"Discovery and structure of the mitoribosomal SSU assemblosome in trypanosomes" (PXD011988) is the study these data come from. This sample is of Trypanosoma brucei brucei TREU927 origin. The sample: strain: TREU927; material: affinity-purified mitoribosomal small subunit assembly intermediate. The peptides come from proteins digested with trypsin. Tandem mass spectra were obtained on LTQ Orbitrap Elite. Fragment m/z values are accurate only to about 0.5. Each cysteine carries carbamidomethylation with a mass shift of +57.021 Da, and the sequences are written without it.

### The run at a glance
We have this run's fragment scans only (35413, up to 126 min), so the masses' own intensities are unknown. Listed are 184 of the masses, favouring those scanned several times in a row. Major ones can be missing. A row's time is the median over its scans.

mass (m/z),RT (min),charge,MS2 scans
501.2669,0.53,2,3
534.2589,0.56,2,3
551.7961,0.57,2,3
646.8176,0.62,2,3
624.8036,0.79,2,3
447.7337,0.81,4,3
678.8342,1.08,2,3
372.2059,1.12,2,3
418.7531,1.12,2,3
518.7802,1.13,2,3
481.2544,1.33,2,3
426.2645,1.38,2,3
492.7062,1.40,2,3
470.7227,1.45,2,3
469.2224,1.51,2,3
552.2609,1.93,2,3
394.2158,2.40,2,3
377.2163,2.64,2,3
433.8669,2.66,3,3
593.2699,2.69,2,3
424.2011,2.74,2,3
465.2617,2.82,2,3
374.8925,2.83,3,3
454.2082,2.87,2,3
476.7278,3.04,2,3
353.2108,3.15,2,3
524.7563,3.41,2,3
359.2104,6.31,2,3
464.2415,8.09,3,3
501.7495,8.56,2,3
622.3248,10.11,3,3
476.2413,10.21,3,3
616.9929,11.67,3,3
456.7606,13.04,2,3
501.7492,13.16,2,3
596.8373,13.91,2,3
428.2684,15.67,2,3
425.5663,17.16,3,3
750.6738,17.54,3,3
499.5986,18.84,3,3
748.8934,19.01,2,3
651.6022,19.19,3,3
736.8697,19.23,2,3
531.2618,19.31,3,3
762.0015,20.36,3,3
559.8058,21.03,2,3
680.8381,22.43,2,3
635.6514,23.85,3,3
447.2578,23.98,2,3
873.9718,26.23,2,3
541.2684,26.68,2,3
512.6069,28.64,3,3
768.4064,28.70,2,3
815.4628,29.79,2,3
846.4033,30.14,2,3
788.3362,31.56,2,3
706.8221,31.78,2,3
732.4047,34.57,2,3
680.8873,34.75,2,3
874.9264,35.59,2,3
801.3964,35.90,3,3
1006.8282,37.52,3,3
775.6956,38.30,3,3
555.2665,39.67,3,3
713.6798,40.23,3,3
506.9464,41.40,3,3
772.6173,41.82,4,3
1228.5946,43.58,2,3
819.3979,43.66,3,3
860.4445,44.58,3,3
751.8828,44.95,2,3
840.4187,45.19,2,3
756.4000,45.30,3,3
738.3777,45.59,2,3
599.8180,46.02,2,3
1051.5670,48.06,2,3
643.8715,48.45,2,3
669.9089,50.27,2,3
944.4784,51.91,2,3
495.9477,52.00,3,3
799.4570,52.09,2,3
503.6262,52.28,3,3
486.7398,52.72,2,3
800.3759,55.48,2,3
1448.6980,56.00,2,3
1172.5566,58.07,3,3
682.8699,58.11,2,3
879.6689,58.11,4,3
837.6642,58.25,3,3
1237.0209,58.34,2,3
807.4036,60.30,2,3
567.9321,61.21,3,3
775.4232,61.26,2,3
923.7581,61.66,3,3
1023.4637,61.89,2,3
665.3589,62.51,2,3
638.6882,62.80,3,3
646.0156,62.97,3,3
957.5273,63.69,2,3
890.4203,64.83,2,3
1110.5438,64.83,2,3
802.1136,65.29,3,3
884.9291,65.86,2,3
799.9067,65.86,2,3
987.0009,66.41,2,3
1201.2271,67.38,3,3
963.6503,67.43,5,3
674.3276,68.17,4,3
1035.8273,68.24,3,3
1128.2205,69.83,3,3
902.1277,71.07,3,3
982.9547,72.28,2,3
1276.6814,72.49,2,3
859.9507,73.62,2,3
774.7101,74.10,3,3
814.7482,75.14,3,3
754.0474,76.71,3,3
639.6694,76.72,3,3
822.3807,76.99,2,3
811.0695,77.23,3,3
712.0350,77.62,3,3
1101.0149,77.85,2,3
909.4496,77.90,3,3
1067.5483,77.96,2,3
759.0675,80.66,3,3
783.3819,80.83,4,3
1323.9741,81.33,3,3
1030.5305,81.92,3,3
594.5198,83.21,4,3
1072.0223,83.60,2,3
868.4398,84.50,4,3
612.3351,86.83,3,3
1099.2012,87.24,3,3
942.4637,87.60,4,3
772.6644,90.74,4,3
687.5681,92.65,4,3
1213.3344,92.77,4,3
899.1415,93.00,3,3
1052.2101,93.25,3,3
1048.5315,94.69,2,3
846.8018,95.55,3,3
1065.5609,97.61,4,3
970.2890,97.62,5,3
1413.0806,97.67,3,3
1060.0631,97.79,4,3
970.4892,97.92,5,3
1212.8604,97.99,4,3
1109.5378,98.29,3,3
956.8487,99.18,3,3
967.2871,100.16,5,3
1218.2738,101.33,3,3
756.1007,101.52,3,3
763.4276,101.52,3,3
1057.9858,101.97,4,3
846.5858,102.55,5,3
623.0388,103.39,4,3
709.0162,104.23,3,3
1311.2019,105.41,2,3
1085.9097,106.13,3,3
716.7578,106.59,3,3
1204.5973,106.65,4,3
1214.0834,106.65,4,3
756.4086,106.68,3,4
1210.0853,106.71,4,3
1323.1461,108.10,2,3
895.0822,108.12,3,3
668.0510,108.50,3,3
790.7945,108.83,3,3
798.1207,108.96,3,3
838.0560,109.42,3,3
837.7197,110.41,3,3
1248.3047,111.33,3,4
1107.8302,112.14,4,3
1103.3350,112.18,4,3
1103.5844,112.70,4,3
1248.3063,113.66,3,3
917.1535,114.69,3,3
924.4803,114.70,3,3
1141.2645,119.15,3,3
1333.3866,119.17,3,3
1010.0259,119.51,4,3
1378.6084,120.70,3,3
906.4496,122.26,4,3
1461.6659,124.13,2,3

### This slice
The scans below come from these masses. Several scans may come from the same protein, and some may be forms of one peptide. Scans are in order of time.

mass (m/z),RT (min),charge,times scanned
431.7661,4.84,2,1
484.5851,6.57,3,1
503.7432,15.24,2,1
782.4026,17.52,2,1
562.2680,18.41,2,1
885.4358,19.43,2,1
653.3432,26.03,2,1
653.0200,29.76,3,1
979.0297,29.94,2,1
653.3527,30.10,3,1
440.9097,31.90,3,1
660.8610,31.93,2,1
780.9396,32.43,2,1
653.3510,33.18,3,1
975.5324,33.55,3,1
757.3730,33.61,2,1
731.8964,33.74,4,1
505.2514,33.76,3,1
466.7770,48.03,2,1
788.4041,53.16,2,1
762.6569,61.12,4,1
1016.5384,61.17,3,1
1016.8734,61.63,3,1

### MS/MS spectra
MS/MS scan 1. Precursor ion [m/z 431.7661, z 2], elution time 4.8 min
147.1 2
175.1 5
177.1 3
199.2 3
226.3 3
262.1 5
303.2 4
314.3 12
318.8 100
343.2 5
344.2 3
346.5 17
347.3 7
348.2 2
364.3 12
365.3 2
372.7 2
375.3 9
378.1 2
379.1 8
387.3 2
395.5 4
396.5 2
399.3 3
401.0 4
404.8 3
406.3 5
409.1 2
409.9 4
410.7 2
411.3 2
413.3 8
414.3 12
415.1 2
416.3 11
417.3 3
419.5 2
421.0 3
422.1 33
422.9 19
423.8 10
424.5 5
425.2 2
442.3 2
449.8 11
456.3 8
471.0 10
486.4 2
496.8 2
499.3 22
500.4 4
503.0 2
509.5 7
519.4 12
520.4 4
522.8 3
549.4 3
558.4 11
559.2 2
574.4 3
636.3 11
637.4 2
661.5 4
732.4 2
Labelled peaks:
175.1,y1 +R
343.2,y3 +AP
442.3,y4 +V
499.3,y5 +G
636.3,y6 +H
318.8,y6(2+)
375.3,y7(2+) +L
364.3,b3 +ILH
425.2,y4-NH3
199.2,a2
365.3,b3 13C
500.4,y5 13C
637.4,y6 13C
Suggested sequence: ILHGVAPR (prob. 95%)

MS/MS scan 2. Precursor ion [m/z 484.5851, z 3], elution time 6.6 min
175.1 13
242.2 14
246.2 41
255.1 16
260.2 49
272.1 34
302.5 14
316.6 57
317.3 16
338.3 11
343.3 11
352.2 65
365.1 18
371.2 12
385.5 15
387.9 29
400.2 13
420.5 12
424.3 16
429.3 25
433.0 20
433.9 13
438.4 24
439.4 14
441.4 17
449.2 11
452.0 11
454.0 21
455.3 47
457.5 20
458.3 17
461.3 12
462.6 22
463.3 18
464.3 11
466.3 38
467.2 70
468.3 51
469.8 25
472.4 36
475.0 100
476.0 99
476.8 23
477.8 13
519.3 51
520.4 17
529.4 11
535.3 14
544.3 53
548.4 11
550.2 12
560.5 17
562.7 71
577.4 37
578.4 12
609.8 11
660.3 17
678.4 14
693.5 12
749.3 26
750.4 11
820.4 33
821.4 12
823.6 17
Labelled peaks:
365.1,y3 +MSK
577.4,y5 +PD
678.4,y6 +T
749.3,y7 +A
820.4,y8 +A
467.2,y9(2+) +L
519.3,b4
260.2,b4(2+)
316.6,b5(2+) +L
352.2,b6(2+) +A
387.9,b7(2+) +A
438.4,b8(2+) +T
544.3,b10(2+) +PD
609.8,b11(2+) +M
520.4,b4 13C
578.4,y5 13C
750.4,y7 13C
821.4,y8 13C
Suggested sequence: RQPHLAATPDMSK (prob. 99%)

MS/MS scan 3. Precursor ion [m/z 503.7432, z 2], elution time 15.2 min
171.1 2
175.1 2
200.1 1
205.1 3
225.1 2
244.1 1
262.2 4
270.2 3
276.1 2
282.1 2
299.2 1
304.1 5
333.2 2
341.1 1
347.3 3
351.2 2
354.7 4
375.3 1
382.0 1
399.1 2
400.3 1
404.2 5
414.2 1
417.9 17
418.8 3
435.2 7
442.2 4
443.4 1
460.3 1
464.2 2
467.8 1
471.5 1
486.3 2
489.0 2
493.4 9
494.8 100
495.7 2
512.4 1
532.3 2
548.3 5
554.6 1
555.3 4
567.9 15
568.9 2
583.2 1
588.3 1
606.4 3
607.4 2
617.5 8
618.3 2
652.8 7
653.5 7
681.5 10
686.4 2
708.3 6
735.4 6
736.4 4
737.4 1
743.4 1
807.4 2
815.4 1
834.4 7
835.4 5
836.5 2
Labelled peaks:
175.1,y1 +R
304.1,y2 +E
435.2,y3 +M
548.3,y4 +L
708.3,y5 +C
354.7,y5(2+)
807.4,y6 +V
404.2,y6(2+)
282.1,b3-NH3
442.2,b4-NH3
555.3,b5-NH3
494.8,precursor-H2O(2+)
443.4,b4-NH3 13C
Suggested sequence: QAVCLMER (prob. 95%)

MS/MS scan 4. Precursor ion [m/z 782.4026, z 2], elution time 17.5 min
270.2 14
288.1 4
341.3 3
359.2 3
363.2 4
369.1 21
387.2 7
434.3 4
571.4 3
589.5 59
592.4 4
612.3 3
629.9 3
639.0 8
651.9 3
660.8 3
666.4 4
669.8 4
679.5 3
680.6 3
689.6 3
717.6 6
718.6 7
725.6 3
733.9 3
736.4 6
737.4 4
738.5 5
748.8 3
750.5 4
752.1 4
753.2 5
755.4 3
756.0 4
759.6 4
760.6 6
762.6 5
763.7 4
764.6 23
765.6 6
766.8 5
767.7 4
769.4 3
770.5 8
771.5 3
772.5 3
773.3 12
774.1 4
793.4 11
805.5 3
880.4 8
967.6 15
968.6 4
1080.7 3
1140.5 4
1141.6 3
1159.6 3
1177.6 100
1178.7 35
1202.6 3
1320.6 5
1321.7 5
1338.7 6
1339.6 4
Labelled peaks:
363.2,y3 +STR
434.3,y4 +A
592.4,y6 +SA
679.5,y7 +S
736.4,y8 +G
793.4,y9 +G
880.4,y10 +S
967.6,y11 +S
1080.7,y12 +I
1177.6,y13 +P
589.5,y13(2+)
639.0,y14(2+) +V
288.1,b3 +SVT
387.2,b4 +V
771.5,b8
1159.6,y13-H2O
270.2,b3-H2O
666.4,b7-H2O
359.2,a4
369.1,b4-H2O or y8(2+)
773.3,precursor-H2O(2+)
968.6,y11 13C
1178.7,y13 13C
Suggested sequence: SVTVPISSGGSSAASTR (prob. 99%)

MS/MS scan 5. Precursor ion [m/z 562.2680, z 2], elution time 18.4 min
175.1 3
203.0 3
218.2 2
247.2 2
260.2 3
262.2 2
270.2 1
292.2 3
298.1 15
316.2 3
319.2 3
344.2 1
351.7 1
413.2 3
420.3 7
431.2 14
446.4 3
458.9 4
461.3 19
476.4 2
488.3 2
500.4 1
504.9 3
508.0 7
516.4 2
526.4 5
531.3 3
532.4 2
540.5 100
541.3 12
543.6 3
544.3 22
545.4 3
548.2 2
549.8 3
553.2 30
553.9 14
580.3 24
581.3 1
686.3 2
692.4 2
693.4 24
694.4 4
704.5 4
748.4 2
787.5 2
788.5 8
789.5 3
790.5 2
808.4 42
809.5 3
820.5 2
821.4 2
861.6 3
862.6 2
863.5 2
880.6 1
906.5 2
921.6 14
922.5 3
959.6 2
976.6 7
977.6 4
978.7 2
Labelled peaks:
218.2,y2 +AK
319.2,y3 +T
420.3,y4 +T
580.3,y5 +C
693.4,y6 +L
808.4,y7 +D
921.6,y8 +L
461.3,y8(2+)
504.9,y9(2+) +S
203.0,b2 +DS
316.2,b3 +L
431.2,b4 +D
544.3,b5 +L
704.5,b6 +C
298.1,b3-H2O
413.2,b4-H2O
526.4,b5-H2O
686.3,b6-H2O
959.6,b9-H2O
175.1,a2
516.4,a5
553.2,precursor-H2O(2+)
545.4,b5 13C
581.3,y5 13C
694.4,y6 13C
809.5,y7 13C
922.5,y8 13C
Suggested sequence: DSLDLCTTAK (prob. 99%)

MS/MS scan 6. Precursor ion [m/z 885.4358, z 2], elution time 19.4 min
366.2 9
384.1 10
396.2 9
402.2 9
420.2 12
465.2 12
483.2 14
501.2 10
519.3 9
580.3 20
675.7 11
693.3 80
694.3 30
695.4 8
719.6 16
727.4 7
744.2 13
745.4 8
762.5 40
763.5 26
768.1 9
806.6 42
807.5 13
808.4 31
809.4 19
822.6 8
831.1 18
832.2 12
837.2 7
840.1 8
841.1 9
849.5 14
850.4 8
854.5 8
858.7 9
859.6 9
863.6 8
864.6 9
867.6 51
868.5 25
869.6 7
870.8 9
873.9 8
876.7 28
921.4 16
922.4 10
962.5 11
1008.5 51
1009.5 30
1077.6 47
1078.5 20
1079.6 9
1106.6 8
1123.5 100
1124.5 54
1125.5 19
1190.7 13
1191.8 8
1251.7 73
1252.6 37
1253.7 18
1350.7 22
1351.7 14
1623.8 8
Against scan 5, the neutral mass is about 646.34 Da heavier. Shared peaks include that scan's y5, y6, y7 and y8. Shifted by that mass: that scan's b2 to 849.5 (b9 here), b3 to 962.5 (b10 here), b4 to 1077.6 (b11 here), b5 to 1190.7 (b12 here).
Labelled peaks:
580.3,y5
693.3,y6 +L
808.4,y7 +D
921.4,y8 +L
1008.5,y9 +S
1123.5,y10 +D
1251.7,y11 +K
719.6,y13(2+) +SV
806.6,y15(2+) +SS
519.3,b6
762.5,b8 +KD
849.5,b9 +S
962.5,b10 +L
1077.6,b11 +D
1190.7,b12 +L
1623.8,b16
1106.6,y10-NH3
402.2,b5-H2O
501.2,b6-H2O
420.2,b5 or y4
1350.7,y12 or b13
876.7,precursor-H2O(2+)
694.3,y6 13C
809.4,y7 13C
850.4,b9 13C
922.4,y8 13C
1009.5,y9 13C
1078.5,b11 13C
1124.5,y10 13C
1191.8,b12 13C
1252.6,y11 13C
Suggested sequence: SASSSVKDSLDLCTTAK (prob. 99%)

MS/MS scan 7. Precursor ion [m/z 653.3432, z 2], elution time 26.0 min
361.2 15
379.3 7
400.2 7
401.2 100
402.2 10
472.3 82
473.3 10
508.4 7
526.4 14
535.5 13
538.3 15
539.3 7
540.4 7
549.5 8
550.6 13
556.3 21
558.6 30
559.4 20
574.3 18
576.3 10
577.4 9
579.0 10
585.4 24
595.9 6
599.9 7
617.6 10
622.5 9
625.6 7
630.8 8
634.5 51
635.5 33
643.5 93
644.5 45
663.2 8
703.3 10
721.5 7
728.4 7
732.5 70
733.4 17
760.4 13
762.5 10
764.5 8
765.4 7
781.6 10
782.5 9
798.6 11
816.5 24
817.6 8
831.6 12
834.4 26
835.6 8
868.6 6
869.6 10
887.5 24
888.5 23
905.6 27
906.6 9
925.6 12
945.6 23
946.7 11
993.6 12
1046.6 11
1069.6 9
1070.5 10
Labelled peaks:
401.2,y3 +PER
472.3,y4 +A
585.4,y5 +L
732.5,y6 +F
831.6,y7 +V
888.5,y8 +G
945.6,y9 +G
1046.6,y10 +T
361.2,b4
574.3,b7 +GGV
721.5,b8 +F
834.4,b9 +L
905.6,b10 +A
400.2,b5-H2O
556.3,b7-H2O
703.3,b8-H2O
816.5,b9-H2O
887.5,b10-H2O
402.2,y3 13C
733.4,y6 13C
817.6,b9-H2O 13C
835.6,b9 13C
906.6,b10 13C
946.7,y9 13C
Suggested sequence: TSATGGVFLAPER (prob. 99%)

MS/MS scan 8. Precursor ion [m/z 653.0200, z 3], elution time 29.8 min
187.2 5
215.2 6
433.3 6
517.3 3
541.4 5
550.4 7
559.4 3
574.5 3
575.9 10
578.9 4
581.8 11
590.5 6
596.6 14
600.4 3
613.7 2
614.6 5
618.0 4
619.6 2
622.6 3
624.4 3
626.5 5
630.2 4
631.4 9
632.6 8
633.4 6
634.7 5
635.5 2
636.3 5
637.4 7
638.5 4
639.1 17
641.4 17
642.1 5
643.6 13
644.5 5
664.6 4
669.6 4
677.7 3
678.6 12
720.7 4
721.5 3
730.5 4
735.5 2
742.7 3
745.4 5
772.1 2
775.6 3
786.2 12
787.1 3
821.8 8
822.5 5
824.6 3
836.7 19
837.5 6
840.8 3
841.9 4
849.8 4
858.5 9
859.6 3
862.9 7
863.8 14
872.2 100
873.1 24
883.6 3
Labelled peaks:
517.3,y5
631.4,y6 +N
730.5,y7 +V
858.5,y9 +GA
559.4,y11(2+) +CV
786.2,y15(2+)
836.7,y16(2+) +T
872.2,y17(2+) +A
581.8,y17(3+)
215.2,b2 +TL
187.2,a2
859.6,y9 13C
Suggested sequence: TLATSRPLCVGAVNGALEK (prob. 99%)

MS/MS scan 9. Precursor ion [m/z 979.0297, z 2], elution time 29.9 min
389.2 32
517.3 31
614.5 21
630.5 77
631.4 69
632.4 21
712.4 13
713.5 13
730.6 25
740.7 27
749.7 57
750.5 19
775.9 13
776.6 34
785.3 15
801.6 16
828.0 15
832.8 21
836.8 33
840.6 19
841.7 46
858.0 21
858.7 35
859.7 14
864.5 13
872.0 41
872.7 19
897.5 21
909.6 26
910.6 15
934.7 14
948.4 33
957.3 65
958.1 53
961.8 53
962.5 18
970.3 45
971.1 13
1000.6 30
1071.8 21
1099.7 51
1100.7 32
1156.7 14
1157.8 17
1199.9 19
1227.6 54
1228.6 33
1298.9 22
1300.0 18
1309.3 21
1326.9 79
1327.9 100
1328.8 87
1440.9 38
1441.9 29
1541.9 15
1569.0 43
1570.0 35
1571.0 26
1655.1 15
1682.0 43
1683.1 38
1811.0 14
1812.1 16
Same neutral mass as scan 8, at another charge and at about the same time. Recurring here: scan 8's y5, y7, y9, y16(2+) and y17(2+).
Labelled peaks:
389.2,y3 +LEK
517.3,y5 +GA
730.6,y7 +VN
801.6,y8 +A
858.7,y9 +G
957.3,y10 +V
1327.9,y13 +PLC
836.8,y16(2+) +TSR
872.0,y17(2+) +A
630.5,b6
840.6,b8 +PL
1000.6,b9 +C
1099.7,b10 +V
1156.7,b11 +G
1227.6,b12 +A
1326.9,b13 +V
1440.9,b14 +N
749.7,b15(2+) +G
1569.0,b16 +A
785.3,b16(2+)
1682.0,b17 +L
841.7,b17(2+)
1811.0,b18 +E
713.5,y7-NH3
1655.1,y16-NH3
1071.8,a10
1298.9,a13
614.5,y6-NH3 or b12(2+)
970.3,precursor-H2O(2+)
859.7,y9 13C
1100.7,b10 13C
1228.6,b12 13C
1328.8,y13 13C
1441.9,b14 13C
1570.0,b16 13C
1683.1,b17 13C
1812.1,b18 13C
Suggested sequence: TLATSRPLCVGAVNGALEK (prob. 99%)

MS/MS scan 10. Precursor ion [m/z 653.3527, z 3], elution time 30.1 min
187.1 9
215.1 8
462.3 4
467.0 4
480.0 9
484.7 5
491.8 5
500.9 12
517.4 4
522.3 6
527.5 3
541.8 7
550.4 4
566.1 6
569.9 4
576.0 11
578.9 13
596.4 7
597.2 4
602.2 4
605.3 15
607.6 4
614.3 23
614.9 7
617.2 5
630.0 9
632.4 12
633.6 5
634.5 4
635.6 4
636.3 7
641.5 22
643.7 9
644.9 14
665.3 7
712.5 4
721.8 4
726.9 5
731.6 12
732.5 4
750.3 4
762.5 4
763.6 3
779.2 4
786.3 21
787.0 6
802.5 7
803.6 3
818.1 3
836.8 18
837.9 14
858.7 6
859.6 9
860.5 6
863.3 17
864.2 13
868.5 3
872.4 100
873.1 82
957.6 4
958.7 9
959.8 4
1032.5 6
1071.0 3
Relative to scan 9, this peptide measures about 0.99 Da heavier. Recurring here: scan 9's y5, y16(2+) and y17(2+).
Labelled peaks:
517.4,y5
632.4,y6 +N(+0.98)
731.6,y7 +V
802.5,y8 +A
859.6,y9 +G
958.7,y10 +V
480.0,y10(2+)
786.3,y15(2+)
836.8,y16(2+) +T
872.4,y17(2+) +A
215.1,b2 +TL
500.9,b9(2+)
550.4,b10(2+) +V
578.9,b11(2+) +G
187.1,a2
633.6,y6 13C
732.5,y7 13C
803.6,y8 13C
860.5,y9 13C
959.8,y10 13C
Suggested sequence: TLATSRPLCVGAVN(+0.98)GALEK (prob. 98%)

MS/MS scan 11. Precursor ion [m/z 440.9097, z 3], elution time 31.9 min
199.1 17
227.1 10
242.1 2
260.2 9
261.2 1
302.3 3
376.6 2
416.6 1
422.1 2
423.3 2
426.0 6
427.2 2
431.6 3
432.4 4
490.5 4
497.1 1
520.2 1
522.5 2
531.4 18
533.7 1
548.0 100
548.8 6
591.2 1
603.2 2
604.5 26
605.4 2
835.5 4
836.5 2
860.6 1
Labelled peaks:
260.2,y2 +LK
426.0,y7(2+)
490.5,y8(2+) +E
548.0,y9(2+) +D
604.5,y10(2+) +L
227.1,b2 +LL
531.4,b9(2+)
199.1,a2
Suggested sequence: LLDEATRFDLK (prob. 99%)

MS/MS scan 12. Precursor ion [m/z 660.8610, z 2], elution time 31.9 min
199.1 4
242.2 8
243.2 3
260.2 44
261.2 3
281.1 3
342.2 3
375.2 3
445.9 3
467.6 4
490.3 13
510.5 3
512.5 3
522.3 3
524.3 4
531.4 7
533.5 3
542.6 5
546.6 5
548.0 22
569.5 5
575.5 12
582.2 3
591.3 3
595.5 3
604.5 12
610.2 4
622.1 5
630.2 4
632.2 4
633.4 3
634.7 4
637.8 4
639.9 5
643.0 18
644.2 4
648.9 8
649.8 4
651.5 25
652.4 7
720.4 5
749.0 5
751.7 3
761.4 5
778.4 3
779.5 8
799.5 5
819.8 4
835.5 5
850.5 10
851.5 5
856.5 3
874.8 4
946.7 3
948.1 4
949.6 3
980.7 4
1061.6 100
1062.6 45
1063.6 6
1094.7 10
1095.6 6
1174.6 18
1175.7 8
The same neutral mass as scan 11, at another charge and at about the same time. Shared peaks include that scan's y2, y8(2+), y9(2+) and y10(2+).
Labelled peaks:
260.2,y2 +LK
375.2,y3 +D
522.3,y4 +F
779.5,y6 +TR
850.5,y7 +A
490.3,y8(2+) +E
1094.7,y9 +D
548.0,y9(2+)
604.5,y10(2+) +L
342.2,b3 +LLD
799.5,b7
1061.6,b9 +FD
1174.6,b10 +L
242.2,y2-H2O
761.4,y6-H2O
524.3,b5-H2O
199.1,a2
851.5,y7 13C
1062.6,b9 13C
1095.6,y9 13C
1175.7,b10 13C
Suggested sequence: LLDEATRFDLK (prob. 99%)

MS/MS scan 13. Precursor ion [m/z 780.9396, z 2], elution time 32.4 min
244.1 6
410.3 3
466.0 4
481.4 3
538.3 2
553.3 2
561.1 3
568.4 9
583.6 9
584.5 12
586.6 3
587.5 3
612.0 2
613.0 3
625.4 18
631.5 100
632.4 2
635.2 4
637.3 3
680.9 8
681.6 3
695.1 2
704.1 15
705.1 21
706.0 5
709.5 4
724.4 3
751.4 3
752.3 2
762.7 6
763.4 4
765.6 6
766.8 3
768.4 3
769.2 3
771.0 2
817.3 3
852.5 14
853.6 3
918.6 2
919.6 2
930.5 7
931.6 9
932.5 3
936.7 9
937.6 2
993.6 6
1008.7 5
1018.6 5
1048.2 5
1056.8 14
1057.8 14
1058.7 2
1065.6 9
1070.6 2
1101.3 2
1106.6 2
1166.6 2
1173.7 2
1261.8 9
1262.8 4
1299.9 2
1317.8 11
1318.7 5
Labelled peaks:
244.1,y2 +PK
568.4,y5 +PQV
625.4,y6 +G
724.4,y7 +V
852.5,y9 +AG
1008.7,y11 +GV
1065.6,y12 +G
1261.8,y14 +PV
631.5,y14(2+)
680.9,y15(2+) +V
553.3,b6
709.5,b8 +GV
936.7,b11 +AGV
993.6,b12 +G
1317.8,b15 +PQV
918.6,b11-H2O
1299.9,b15-H2O
853.6,y9 13C
937.6,b11 13C
1262.8,y14 13C
1318.7,b15 13C
Suggested sequence: EAVPVGGVAGVGPQVPK (prob. 99%)

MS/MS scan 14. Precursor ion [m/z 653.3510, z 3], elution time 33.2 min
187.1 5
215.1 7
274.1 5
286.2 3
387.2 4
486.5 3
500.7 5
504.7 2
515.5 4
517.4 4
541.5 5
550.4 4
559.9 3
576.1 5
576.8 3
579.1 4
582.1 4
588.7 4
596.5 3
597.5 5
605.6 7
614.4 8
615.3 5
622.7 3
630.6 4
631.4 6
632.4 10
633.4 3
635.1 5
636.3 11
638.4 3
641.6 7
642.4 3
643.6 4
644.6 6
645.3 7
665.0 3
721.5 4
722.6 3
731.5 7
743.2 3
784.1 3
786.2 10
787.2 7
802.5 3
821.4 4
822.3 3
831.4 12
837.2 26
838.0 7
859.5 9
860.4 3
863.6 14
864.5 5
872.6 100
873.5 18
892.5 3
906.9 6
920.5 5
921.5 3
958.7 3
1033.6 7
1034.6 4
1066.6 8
Same precursor as scan 10, but 3 min later. Recurring here: scan 10's y5, y6, y7, y8, y9, y10, y16(2+) and y17(2+).
Labelled peaks:
517.4,y5
632.4,y6 +N(+0.98)
731.5,y7 +V
802.5,y8 +A
859.5,y9 +G
958.7,y10 +V
559.9,y11(2+) +C
665.0,y13(2+) +PL
837.2,y16(2+) +TSR
872.6,y17(2+) +A
215.1,b2 +TL
286.2,b3 +A
387.2,b4 +T
550.4,b10(2+)
721.5,b14(2+)
863.6,y17-H2O(2+)
633.4,y6 13C
860.4,y9 13C
Suggested sequence: TLATSRPLCVGAVN(+0.98)GALEK (prob. 98%)

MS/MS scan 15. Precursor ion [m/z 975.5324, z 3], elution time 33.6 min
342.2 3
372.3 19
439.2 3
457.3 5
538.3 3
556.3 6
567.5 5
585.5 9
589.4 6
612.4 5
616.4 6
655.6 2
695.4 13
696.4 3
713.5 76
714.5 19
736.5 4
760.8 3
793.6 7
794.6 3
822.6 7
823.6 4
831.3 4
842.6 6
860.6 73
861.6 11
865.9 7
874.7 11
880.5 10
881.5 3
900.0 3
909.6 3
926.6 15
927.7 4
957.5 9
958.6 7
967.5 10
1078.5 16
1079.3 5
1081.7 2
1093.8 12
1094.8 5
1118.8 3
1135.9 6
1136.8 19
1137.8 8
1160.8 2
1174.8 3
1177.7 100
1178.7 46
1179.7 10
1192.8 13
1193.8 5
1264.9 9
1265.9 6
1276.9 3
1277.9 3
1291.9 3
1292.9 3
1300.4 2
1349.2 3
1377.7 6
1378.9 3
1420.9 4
Relative to scan 4, the neutral mass is about 1360.78 Da heavier. Shared peaks include that scan's y8, y9, y10, y11, y13 and y13(2+).
Labelled peaks:
736.5,y8
793.6,y9 +G
880.5,y10 +S
967.5,y11 +S
1177.7,y13 +PI
589.4,y13(2+)
1276.9,y14 +V
1377.7,y15 +T
1078.5,y22(2+)
1135.9,y23(2+) +D
457.3,b4
556.3,b5 +V
655.6,b6 +V
926.6,b8 +DR
1136.8,b10 +PI
1264.9,b11 +K
874.7,b16(2+)
860.6,y26-H2O(3+)
538.3,b5-H2O
909.6,b8-NH3
1118.8,b10-H2O
1420.9,a13
794.6,y9 13C
881.5,y10 13C
927.7,b8 13C
1137.8,b10 13C
1178.7,y13 13C
1265.9,b11 13C
1277.9,y14 13C
1378.9,y15 13C
Suggested sequence: EVVEVVDRPIKPSVTVPISSGGSSAASTR (prob. 90%)

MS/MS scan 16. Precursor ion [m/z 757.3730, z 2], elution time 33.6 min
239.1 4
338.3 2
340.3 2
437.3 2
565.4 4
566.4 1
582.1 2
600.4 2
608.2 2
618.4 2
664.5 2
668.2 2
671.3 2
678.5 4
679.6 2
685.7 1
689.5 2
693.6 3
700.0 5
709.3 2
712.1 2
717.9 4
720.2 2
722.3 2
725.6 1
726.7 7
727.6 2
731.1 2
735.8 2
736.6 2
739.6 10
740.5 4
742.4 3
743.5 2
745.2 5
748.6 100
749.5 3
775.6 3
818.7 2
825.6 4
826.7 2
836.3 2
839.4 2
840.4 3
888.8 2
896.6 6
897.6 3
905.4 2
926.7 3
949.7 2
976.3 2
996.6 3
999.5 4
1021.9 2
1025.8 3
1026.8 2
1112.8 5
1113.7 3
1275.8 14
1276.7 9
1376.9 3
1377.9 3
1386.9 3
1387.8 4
Labelled peaks:
437.3,y3 +VYR
565.4,y4 +Q
678.5,y5 +L
825.6,y6 +F
896.6,y7 +A
1112.8,y9 +SE
1275.8,y10 +Y
1376.9,y11 +T
239.1,b2 +HT
618.4,b5 +YSE
600.4,b5-H2O
748.6,precursor-H2O(2+)
566.4,y4 13C
826.7,y6 13C
897.6,y7 13C
1113.7,y9 13C
1276.7,y10 13C
1377.9,y11 13C
Suggested sequence: HTYSEAFLQVYR (prob. 99%)

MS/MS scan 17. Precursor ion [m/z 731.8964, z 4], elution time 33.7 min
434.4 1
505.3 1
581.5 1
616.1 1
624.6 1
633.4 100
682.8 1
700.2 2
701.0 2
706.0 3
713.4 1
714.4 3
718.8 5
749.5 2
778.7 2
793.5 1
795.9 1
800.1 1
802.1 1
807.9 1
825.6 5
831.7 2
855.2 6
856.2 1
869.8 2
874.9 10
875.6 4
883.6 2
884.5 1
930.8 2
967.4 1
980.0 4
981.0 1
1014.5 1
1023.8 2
Labelled peaks:
874.9,b16(2+)
Suggested sequence: EVVEVVDRPIKPSVTVPISSGGSSAASTR (prob. 90%)

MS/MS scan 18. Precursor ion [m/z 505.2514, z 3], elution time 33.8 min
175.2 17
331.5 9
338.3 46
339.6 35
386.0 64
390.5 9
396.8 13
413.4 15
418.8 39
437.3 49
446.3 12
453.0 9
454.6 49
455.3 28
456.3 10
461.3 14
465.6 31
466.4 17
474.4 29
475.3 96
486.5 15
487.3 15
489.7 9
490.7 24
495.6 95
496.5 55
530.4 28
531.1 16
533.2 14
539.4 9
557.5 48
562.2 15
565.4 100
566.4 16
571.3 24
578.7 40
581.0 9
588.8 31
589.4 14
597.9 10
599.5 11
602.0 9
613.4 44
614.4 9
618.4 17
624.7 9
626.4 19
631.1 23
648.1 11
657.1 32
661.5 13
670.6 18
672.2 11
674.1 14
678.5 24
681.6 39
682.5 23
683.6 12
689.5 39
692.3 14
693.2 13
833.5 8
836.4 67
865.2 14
The same neutral mass as scan 16, at another charge and at about the same time. Recurring here: that scan's y3, y4 and y5.
Labelled peaks:
175.2,y1 +R
338.3,y2 +Y
437.3,y3 +V
565.4,y4 +Q
678.5,y5 +L
413.4,y6(2+) +F
836.4,b7
418.8,b7(2+)
475.3,b8(2+) +L
539.4,b9(2+) +Q
588.8,b10(2+) +V
670.6,b11(2+) +Y
530.4,b9-H2O(2+)
461.3,a4
661.5,b11-H2O(2+) or y5-NH3
566.4,y4 13C
Suggested sequence: HTYSEAFLQVYR (prob. 99%)

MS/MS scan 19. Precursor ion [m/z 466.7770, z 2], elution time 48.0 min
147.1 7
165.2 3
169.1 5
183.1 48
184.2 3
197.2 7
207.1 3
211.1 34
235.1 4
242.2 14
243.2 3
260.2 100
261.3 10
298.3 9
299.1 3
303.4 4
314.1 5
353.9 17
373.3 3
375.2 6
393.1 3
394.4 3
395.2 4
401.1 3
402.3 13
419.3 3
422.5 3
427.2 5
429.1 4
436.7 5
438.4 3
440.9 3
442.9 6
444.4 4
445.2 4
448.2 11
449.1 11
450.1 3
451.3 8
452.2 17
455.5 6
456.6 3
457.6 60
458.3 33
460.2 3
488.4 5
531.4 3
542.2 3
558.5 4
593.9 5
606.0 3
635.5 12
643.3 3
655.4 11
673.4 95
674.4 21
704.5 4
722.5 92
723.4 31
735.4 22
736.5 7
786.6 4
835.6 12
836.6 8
Labelled peaks:
147.1,y1 +K
260.2,y2 +L
375.2,y3 +D
488.4,y4 +L
635.5,y5 +F
722.5,y6 +S
835.6,y7 +L
211.1,b2 +PL
298.3,b3 +S
445.2,b4 +F
558.5,b5 +L
673.4,b6 +D
786.6,b7 +L
242.2,y2-H2O
704.5,y6-H2O
427.2,b4-H2O
655.4,b6-H2O
183.1,a2
457.6,precursor-H2O(2+)
674.4,b6 13C
723.4,y6 13C
836.6,y7 13C
Suggested sequence: PLSFLDLK (prob. 99%)

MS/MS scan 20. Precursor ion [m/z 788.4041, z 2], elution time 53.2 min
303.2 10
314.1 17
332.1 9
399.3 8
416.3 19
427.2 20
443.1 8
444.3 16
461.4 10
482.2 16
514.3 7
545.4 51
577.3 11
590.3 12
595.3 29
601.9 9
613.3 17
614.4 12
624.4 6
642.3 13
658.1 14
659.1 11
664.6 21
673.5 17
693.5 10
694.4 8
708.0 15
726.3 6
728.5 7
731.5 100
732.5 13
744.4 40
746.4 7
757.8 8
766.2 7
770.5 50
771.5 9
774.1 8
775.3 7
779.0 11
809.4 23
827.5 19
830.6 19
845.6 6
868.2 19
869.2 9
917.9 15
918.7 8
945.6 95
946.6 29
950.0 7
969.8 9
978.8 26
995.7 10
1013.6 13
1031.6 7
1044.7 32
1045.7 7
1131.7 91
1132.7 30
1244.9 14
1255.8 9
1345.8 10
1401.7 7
Labelled peaks:
303.2,y2 +QR
416.3,y3 +L
545.4,y4 +E
731.5,y5 +W
830.6,y6 +V
945.6,y7 +D
1044.7,y8 +V
1131.7,y9 +S
1244.9,y10 +I
1345.8,y11 +T
673.5,y11(2+)
332.1,b3 +TET
746.4,b7
845.6,b8 +V
1031.6,b9 +W
1401.7,b12 +ELQ
399.3,y3-NH3
314.1,b3-H2O
427.2,b4-H2O
514.3,b5-H2O
613.3,b6-H2O
728.5,b7-H2O
827.5,b8-H2O
1013.6,b9-H2O
732.5,y5 13C
946.6,y7 13C
1045.7,y8 13C
1132.7,y9 13C
Suggested sequence: TETISVDVWELQR (prob. 99%)

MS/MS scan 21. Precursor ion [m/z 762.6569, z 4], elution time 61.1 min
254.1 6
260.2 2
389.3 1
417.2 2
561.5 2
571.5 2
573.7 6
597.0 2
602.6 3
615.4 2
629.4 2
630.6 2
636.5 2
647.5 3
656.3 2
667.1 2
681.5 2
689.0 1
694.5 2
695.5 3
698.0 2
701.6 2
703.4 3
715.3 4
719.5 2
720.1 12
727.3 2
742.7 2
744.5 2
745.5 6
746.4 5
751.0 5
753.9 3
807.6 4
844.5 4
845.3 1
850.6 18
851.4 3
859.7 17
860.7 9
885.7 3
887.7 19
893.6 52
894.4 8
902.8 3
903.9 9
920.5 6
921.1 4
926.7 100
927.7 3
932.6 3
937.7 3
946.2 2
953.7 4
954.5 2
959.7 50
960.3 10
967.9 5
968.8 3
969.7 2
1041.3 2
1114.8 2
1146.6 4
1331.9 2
Labelled peaks:
260.2,y2 +LK
932.6,y8
681.5,y12(2+)
859.7,y15(2+) +PCV
1041.3,y18(2+) +FES
893.6,y23(3+)
629.4,b6
254.1,b3-H2O
850.6,y15-H2O(2+) or y22(3+)
Suggested sequence: ATVVEEKPLFESPCVTEAKPLSFLDLK (prob. 90%)

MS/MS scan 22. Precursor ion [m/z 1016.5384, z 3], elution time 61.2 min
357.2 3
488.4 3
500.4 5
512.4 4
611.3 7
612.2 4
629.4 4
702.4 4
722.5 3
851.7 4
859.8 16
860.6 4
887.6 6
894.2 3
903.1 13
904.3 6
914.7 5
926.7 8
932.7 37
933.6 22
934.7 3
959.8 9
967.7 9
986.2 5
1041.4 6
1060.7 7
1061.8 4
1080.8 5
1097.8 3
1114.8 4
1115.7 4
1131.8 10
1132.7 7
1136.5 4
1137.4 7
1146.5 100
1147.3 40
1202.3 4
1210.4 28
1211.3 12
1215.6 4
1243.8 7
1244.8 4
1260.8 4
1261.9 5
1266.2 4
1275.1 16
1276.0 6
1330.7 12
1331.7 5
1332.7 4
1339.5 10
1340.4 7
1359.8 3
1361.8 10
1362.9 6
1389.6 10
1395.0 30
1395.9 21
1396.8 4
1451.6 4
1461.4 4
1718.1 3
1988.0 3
Same neutral mass as scan 21, at another charge and at about the same time. The peaks in common include scan 21's b6, y8, y15(2+) and y18(2+).
Labelled peaks:
488.4,y4
722.5,y6 +SF
932.7,y8 +PL
1060.7,y9 +K
1131.8,y10 +A
1260.8,y11 +E
1361.8,y12 +T
1718.1,y15 +PCV
859.8,y15(2+)
903.1,y16(2+) +S
1041.4,y18(2+) +FE
1146.5,y20(2+) +PL
1210.4,y21(2+) +K
1275.1,y22(2+) +E
1339.5,y23(2+) +E
500.4,b5
629.4,b6 +E
1330.7,b12
1988.0,b18
1395.0,b25(2+)
1451.6,b26(2+) +L
357.2,y3-H2O
914.7,y8-H2O
1137.4,y20-H2O(2+)
611.3,b6-H2O
967.7,y17(2+) or b9
933.6,y8 13C
1061.8,y9 13C
1132.7,y10 13C
1331.7,b12 13C
1362.9,y12 13C
Suggested sequence: ATVVEEKPLFESPCVTEAKPLSFLDLK (prob. 99%)

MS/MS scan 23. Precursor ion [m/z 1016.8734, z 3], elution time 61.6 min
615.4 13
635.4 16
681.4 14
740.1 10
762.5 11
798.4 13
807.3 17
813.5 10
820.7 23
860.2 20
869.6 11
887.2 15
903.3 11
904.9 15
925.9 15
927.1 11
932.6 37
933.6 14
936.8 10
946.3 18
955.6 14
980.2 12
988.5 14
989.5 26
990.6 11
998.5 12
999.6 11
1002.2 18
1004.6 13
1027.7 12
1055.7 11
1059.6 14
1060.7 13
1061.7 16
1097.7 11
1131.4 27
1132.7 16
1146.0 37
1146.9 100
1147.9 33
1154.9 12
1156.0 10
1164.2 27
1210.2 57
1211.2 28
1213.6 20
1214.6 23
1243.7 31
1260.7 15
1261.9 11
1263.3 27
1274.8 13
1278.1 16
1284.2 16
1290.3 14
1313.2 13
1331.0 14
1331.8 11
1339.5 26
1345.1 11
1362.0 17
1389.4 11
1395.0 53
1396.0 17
Labelled peaks:
635.4,y5
932.6,y8 +PLS
1060.7,y9 +K
1260.7,y11 +EA
903.3,y16(2+)
1146.0,y20(2+)
1210.2,y21(2+) +K
1274.8,y22(2+) +E
1339.5,y23(2+) +E
1243.7,b11
1395.0,b25(2+)
1097.7,y19(2+) or b10-NH3
933.6,y8 13C
1261.9,y11 13C
Suggested sequence: ATVVEEKPLFESPCVTEAKPLSFLDLK at M+1 (prob. 99%)

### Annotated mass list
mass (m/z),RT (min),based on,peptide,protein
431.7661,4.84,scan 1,ILHGVAPR,Pentacotripeptide-repeat region of PRORP domain-containing protein (Q384U4)
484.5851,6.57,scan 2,RQPHLAATPDMSK,Pentacotripeptide-repeat region of PRORP domain-containing protein (Q384U4)
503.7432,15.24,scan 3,QAVCLMER,Pentacotripeptide-repeat region of PRORP domain-containing protein (Q384U4)
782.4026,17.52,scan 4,SVTVPISSGGSSAASTR,Pentacotripeptide-repeat region of PRORP domain-containing protein (Q384U4)
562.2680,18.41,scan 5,DSLDLCTTAK,Pentacotripeptide-repeat region of PRORP domain-containing protein (Q384U4)
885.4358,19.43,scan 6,SASSSVKDSLDLCTTAK,Pentacotripeptide-repeat region of PRORP domain-containing protein (Q384U4)
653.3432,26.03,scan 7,TSATGGVFLAPER,Pentacotripeptide-repeat region of PRORP domain-containing protein (Q384U4)
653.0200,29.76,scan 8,TLATSRPLCVGAVNGALEK,Pentacotripeptide-repeat region of PRORP domain-containing protein (Q384U4)
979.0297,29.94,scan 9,TLATSRPLCVGAVNGALEK,Pentacotripeptide-repeat region of PRORP domain-containing protein (Q384U4)
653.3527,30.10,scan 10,TLATSRPLCVGAVN(+0.98)GALEK,Pentacotripeptide-repeat region of PRORP domain-containing protein (Q384U4)
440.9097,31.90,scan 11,LLDEATRFDLK,Pentacotripeptide-repeat region of PRORP domain-containing protein (Q384U4)
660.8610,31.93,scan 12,LLDEATRFDLK,Pentacotripeptide-repeat region of PRORP domain-containing protein (Q384U4)
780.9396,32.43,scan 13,EAVPVGGVAGVGPQVPK,Pentacotripeptide-repeat region of PRORP domain-containing protein (Q384U4)
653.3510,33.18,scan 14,TLATSRPLCVGAVN(+0.98)GALEK,Pentacotripeptide-repeat region of PRORP domain-containing protein (Q384U4)
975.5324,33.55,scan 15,EVVEVVDRPIKPSVTVPISSGGSSAASTR,Pentacotripeptide-repeat region of PRORP domain-containing protein (Q384U4)
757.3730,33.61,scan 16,HTYSEAFLQVYR,Pentacotripeptide-repeat region of PRORP domain-containing protein (Q384U4)
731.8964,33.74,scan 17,EVVEVVDRPIKPSVTVPISSGGSSAASTR,Pentacotripeptide-repeat region of PRORP domain-containing protein (Q384U4)
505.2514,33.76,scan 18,HTYSEAFLQVYR,Pentacotripeptide-repeat region of PRORP domain-containing protein (Q384U4)
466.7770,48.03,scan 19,PLSFLDLK,Pentacotripeptide-repeat region of PRORP domain-containing protein (Q384U4)
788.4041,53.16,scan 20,TETISVDVWELQR,Pentacotripeptide-repeat region of PRORP domain-containing protein (Q384U4)
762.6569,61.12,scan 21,ATVVEEKPLFESPCVTEAKPLSFLDLK,Pentacotripeptide-repeat region of PRORP domain-containing protein (Q384U4)
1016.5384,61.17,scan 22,ATVVEEKPLFESPCVTEAKPLSFLDLK,Pentacotripeptide-repeat region of PRORP domain-containing protein (Q384U4)
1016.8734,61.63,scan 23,ATVVEEKPLFESPCVTEAKPLSFLDLK at M+1,Pentacotripeptide-repeat region of PRORP domain-containing protein (Q384U4)

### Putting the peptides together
- Scans 1, 2, 3, 4, 5, 6, 7, 8, 9, 10, 11, 12, 13, 14, 15, 16, 17, 18, 19, 20, 21, 22 and 23: 15 peptides of Pentacotripeptide-repeat region of PRORP domain-containing protein (Tb11.02.5120, Q384U4). These scans cover residues 122-151, 185-232, 239-267, 274-286, 325-343, 374-381 and 407-446 of its 946 residues.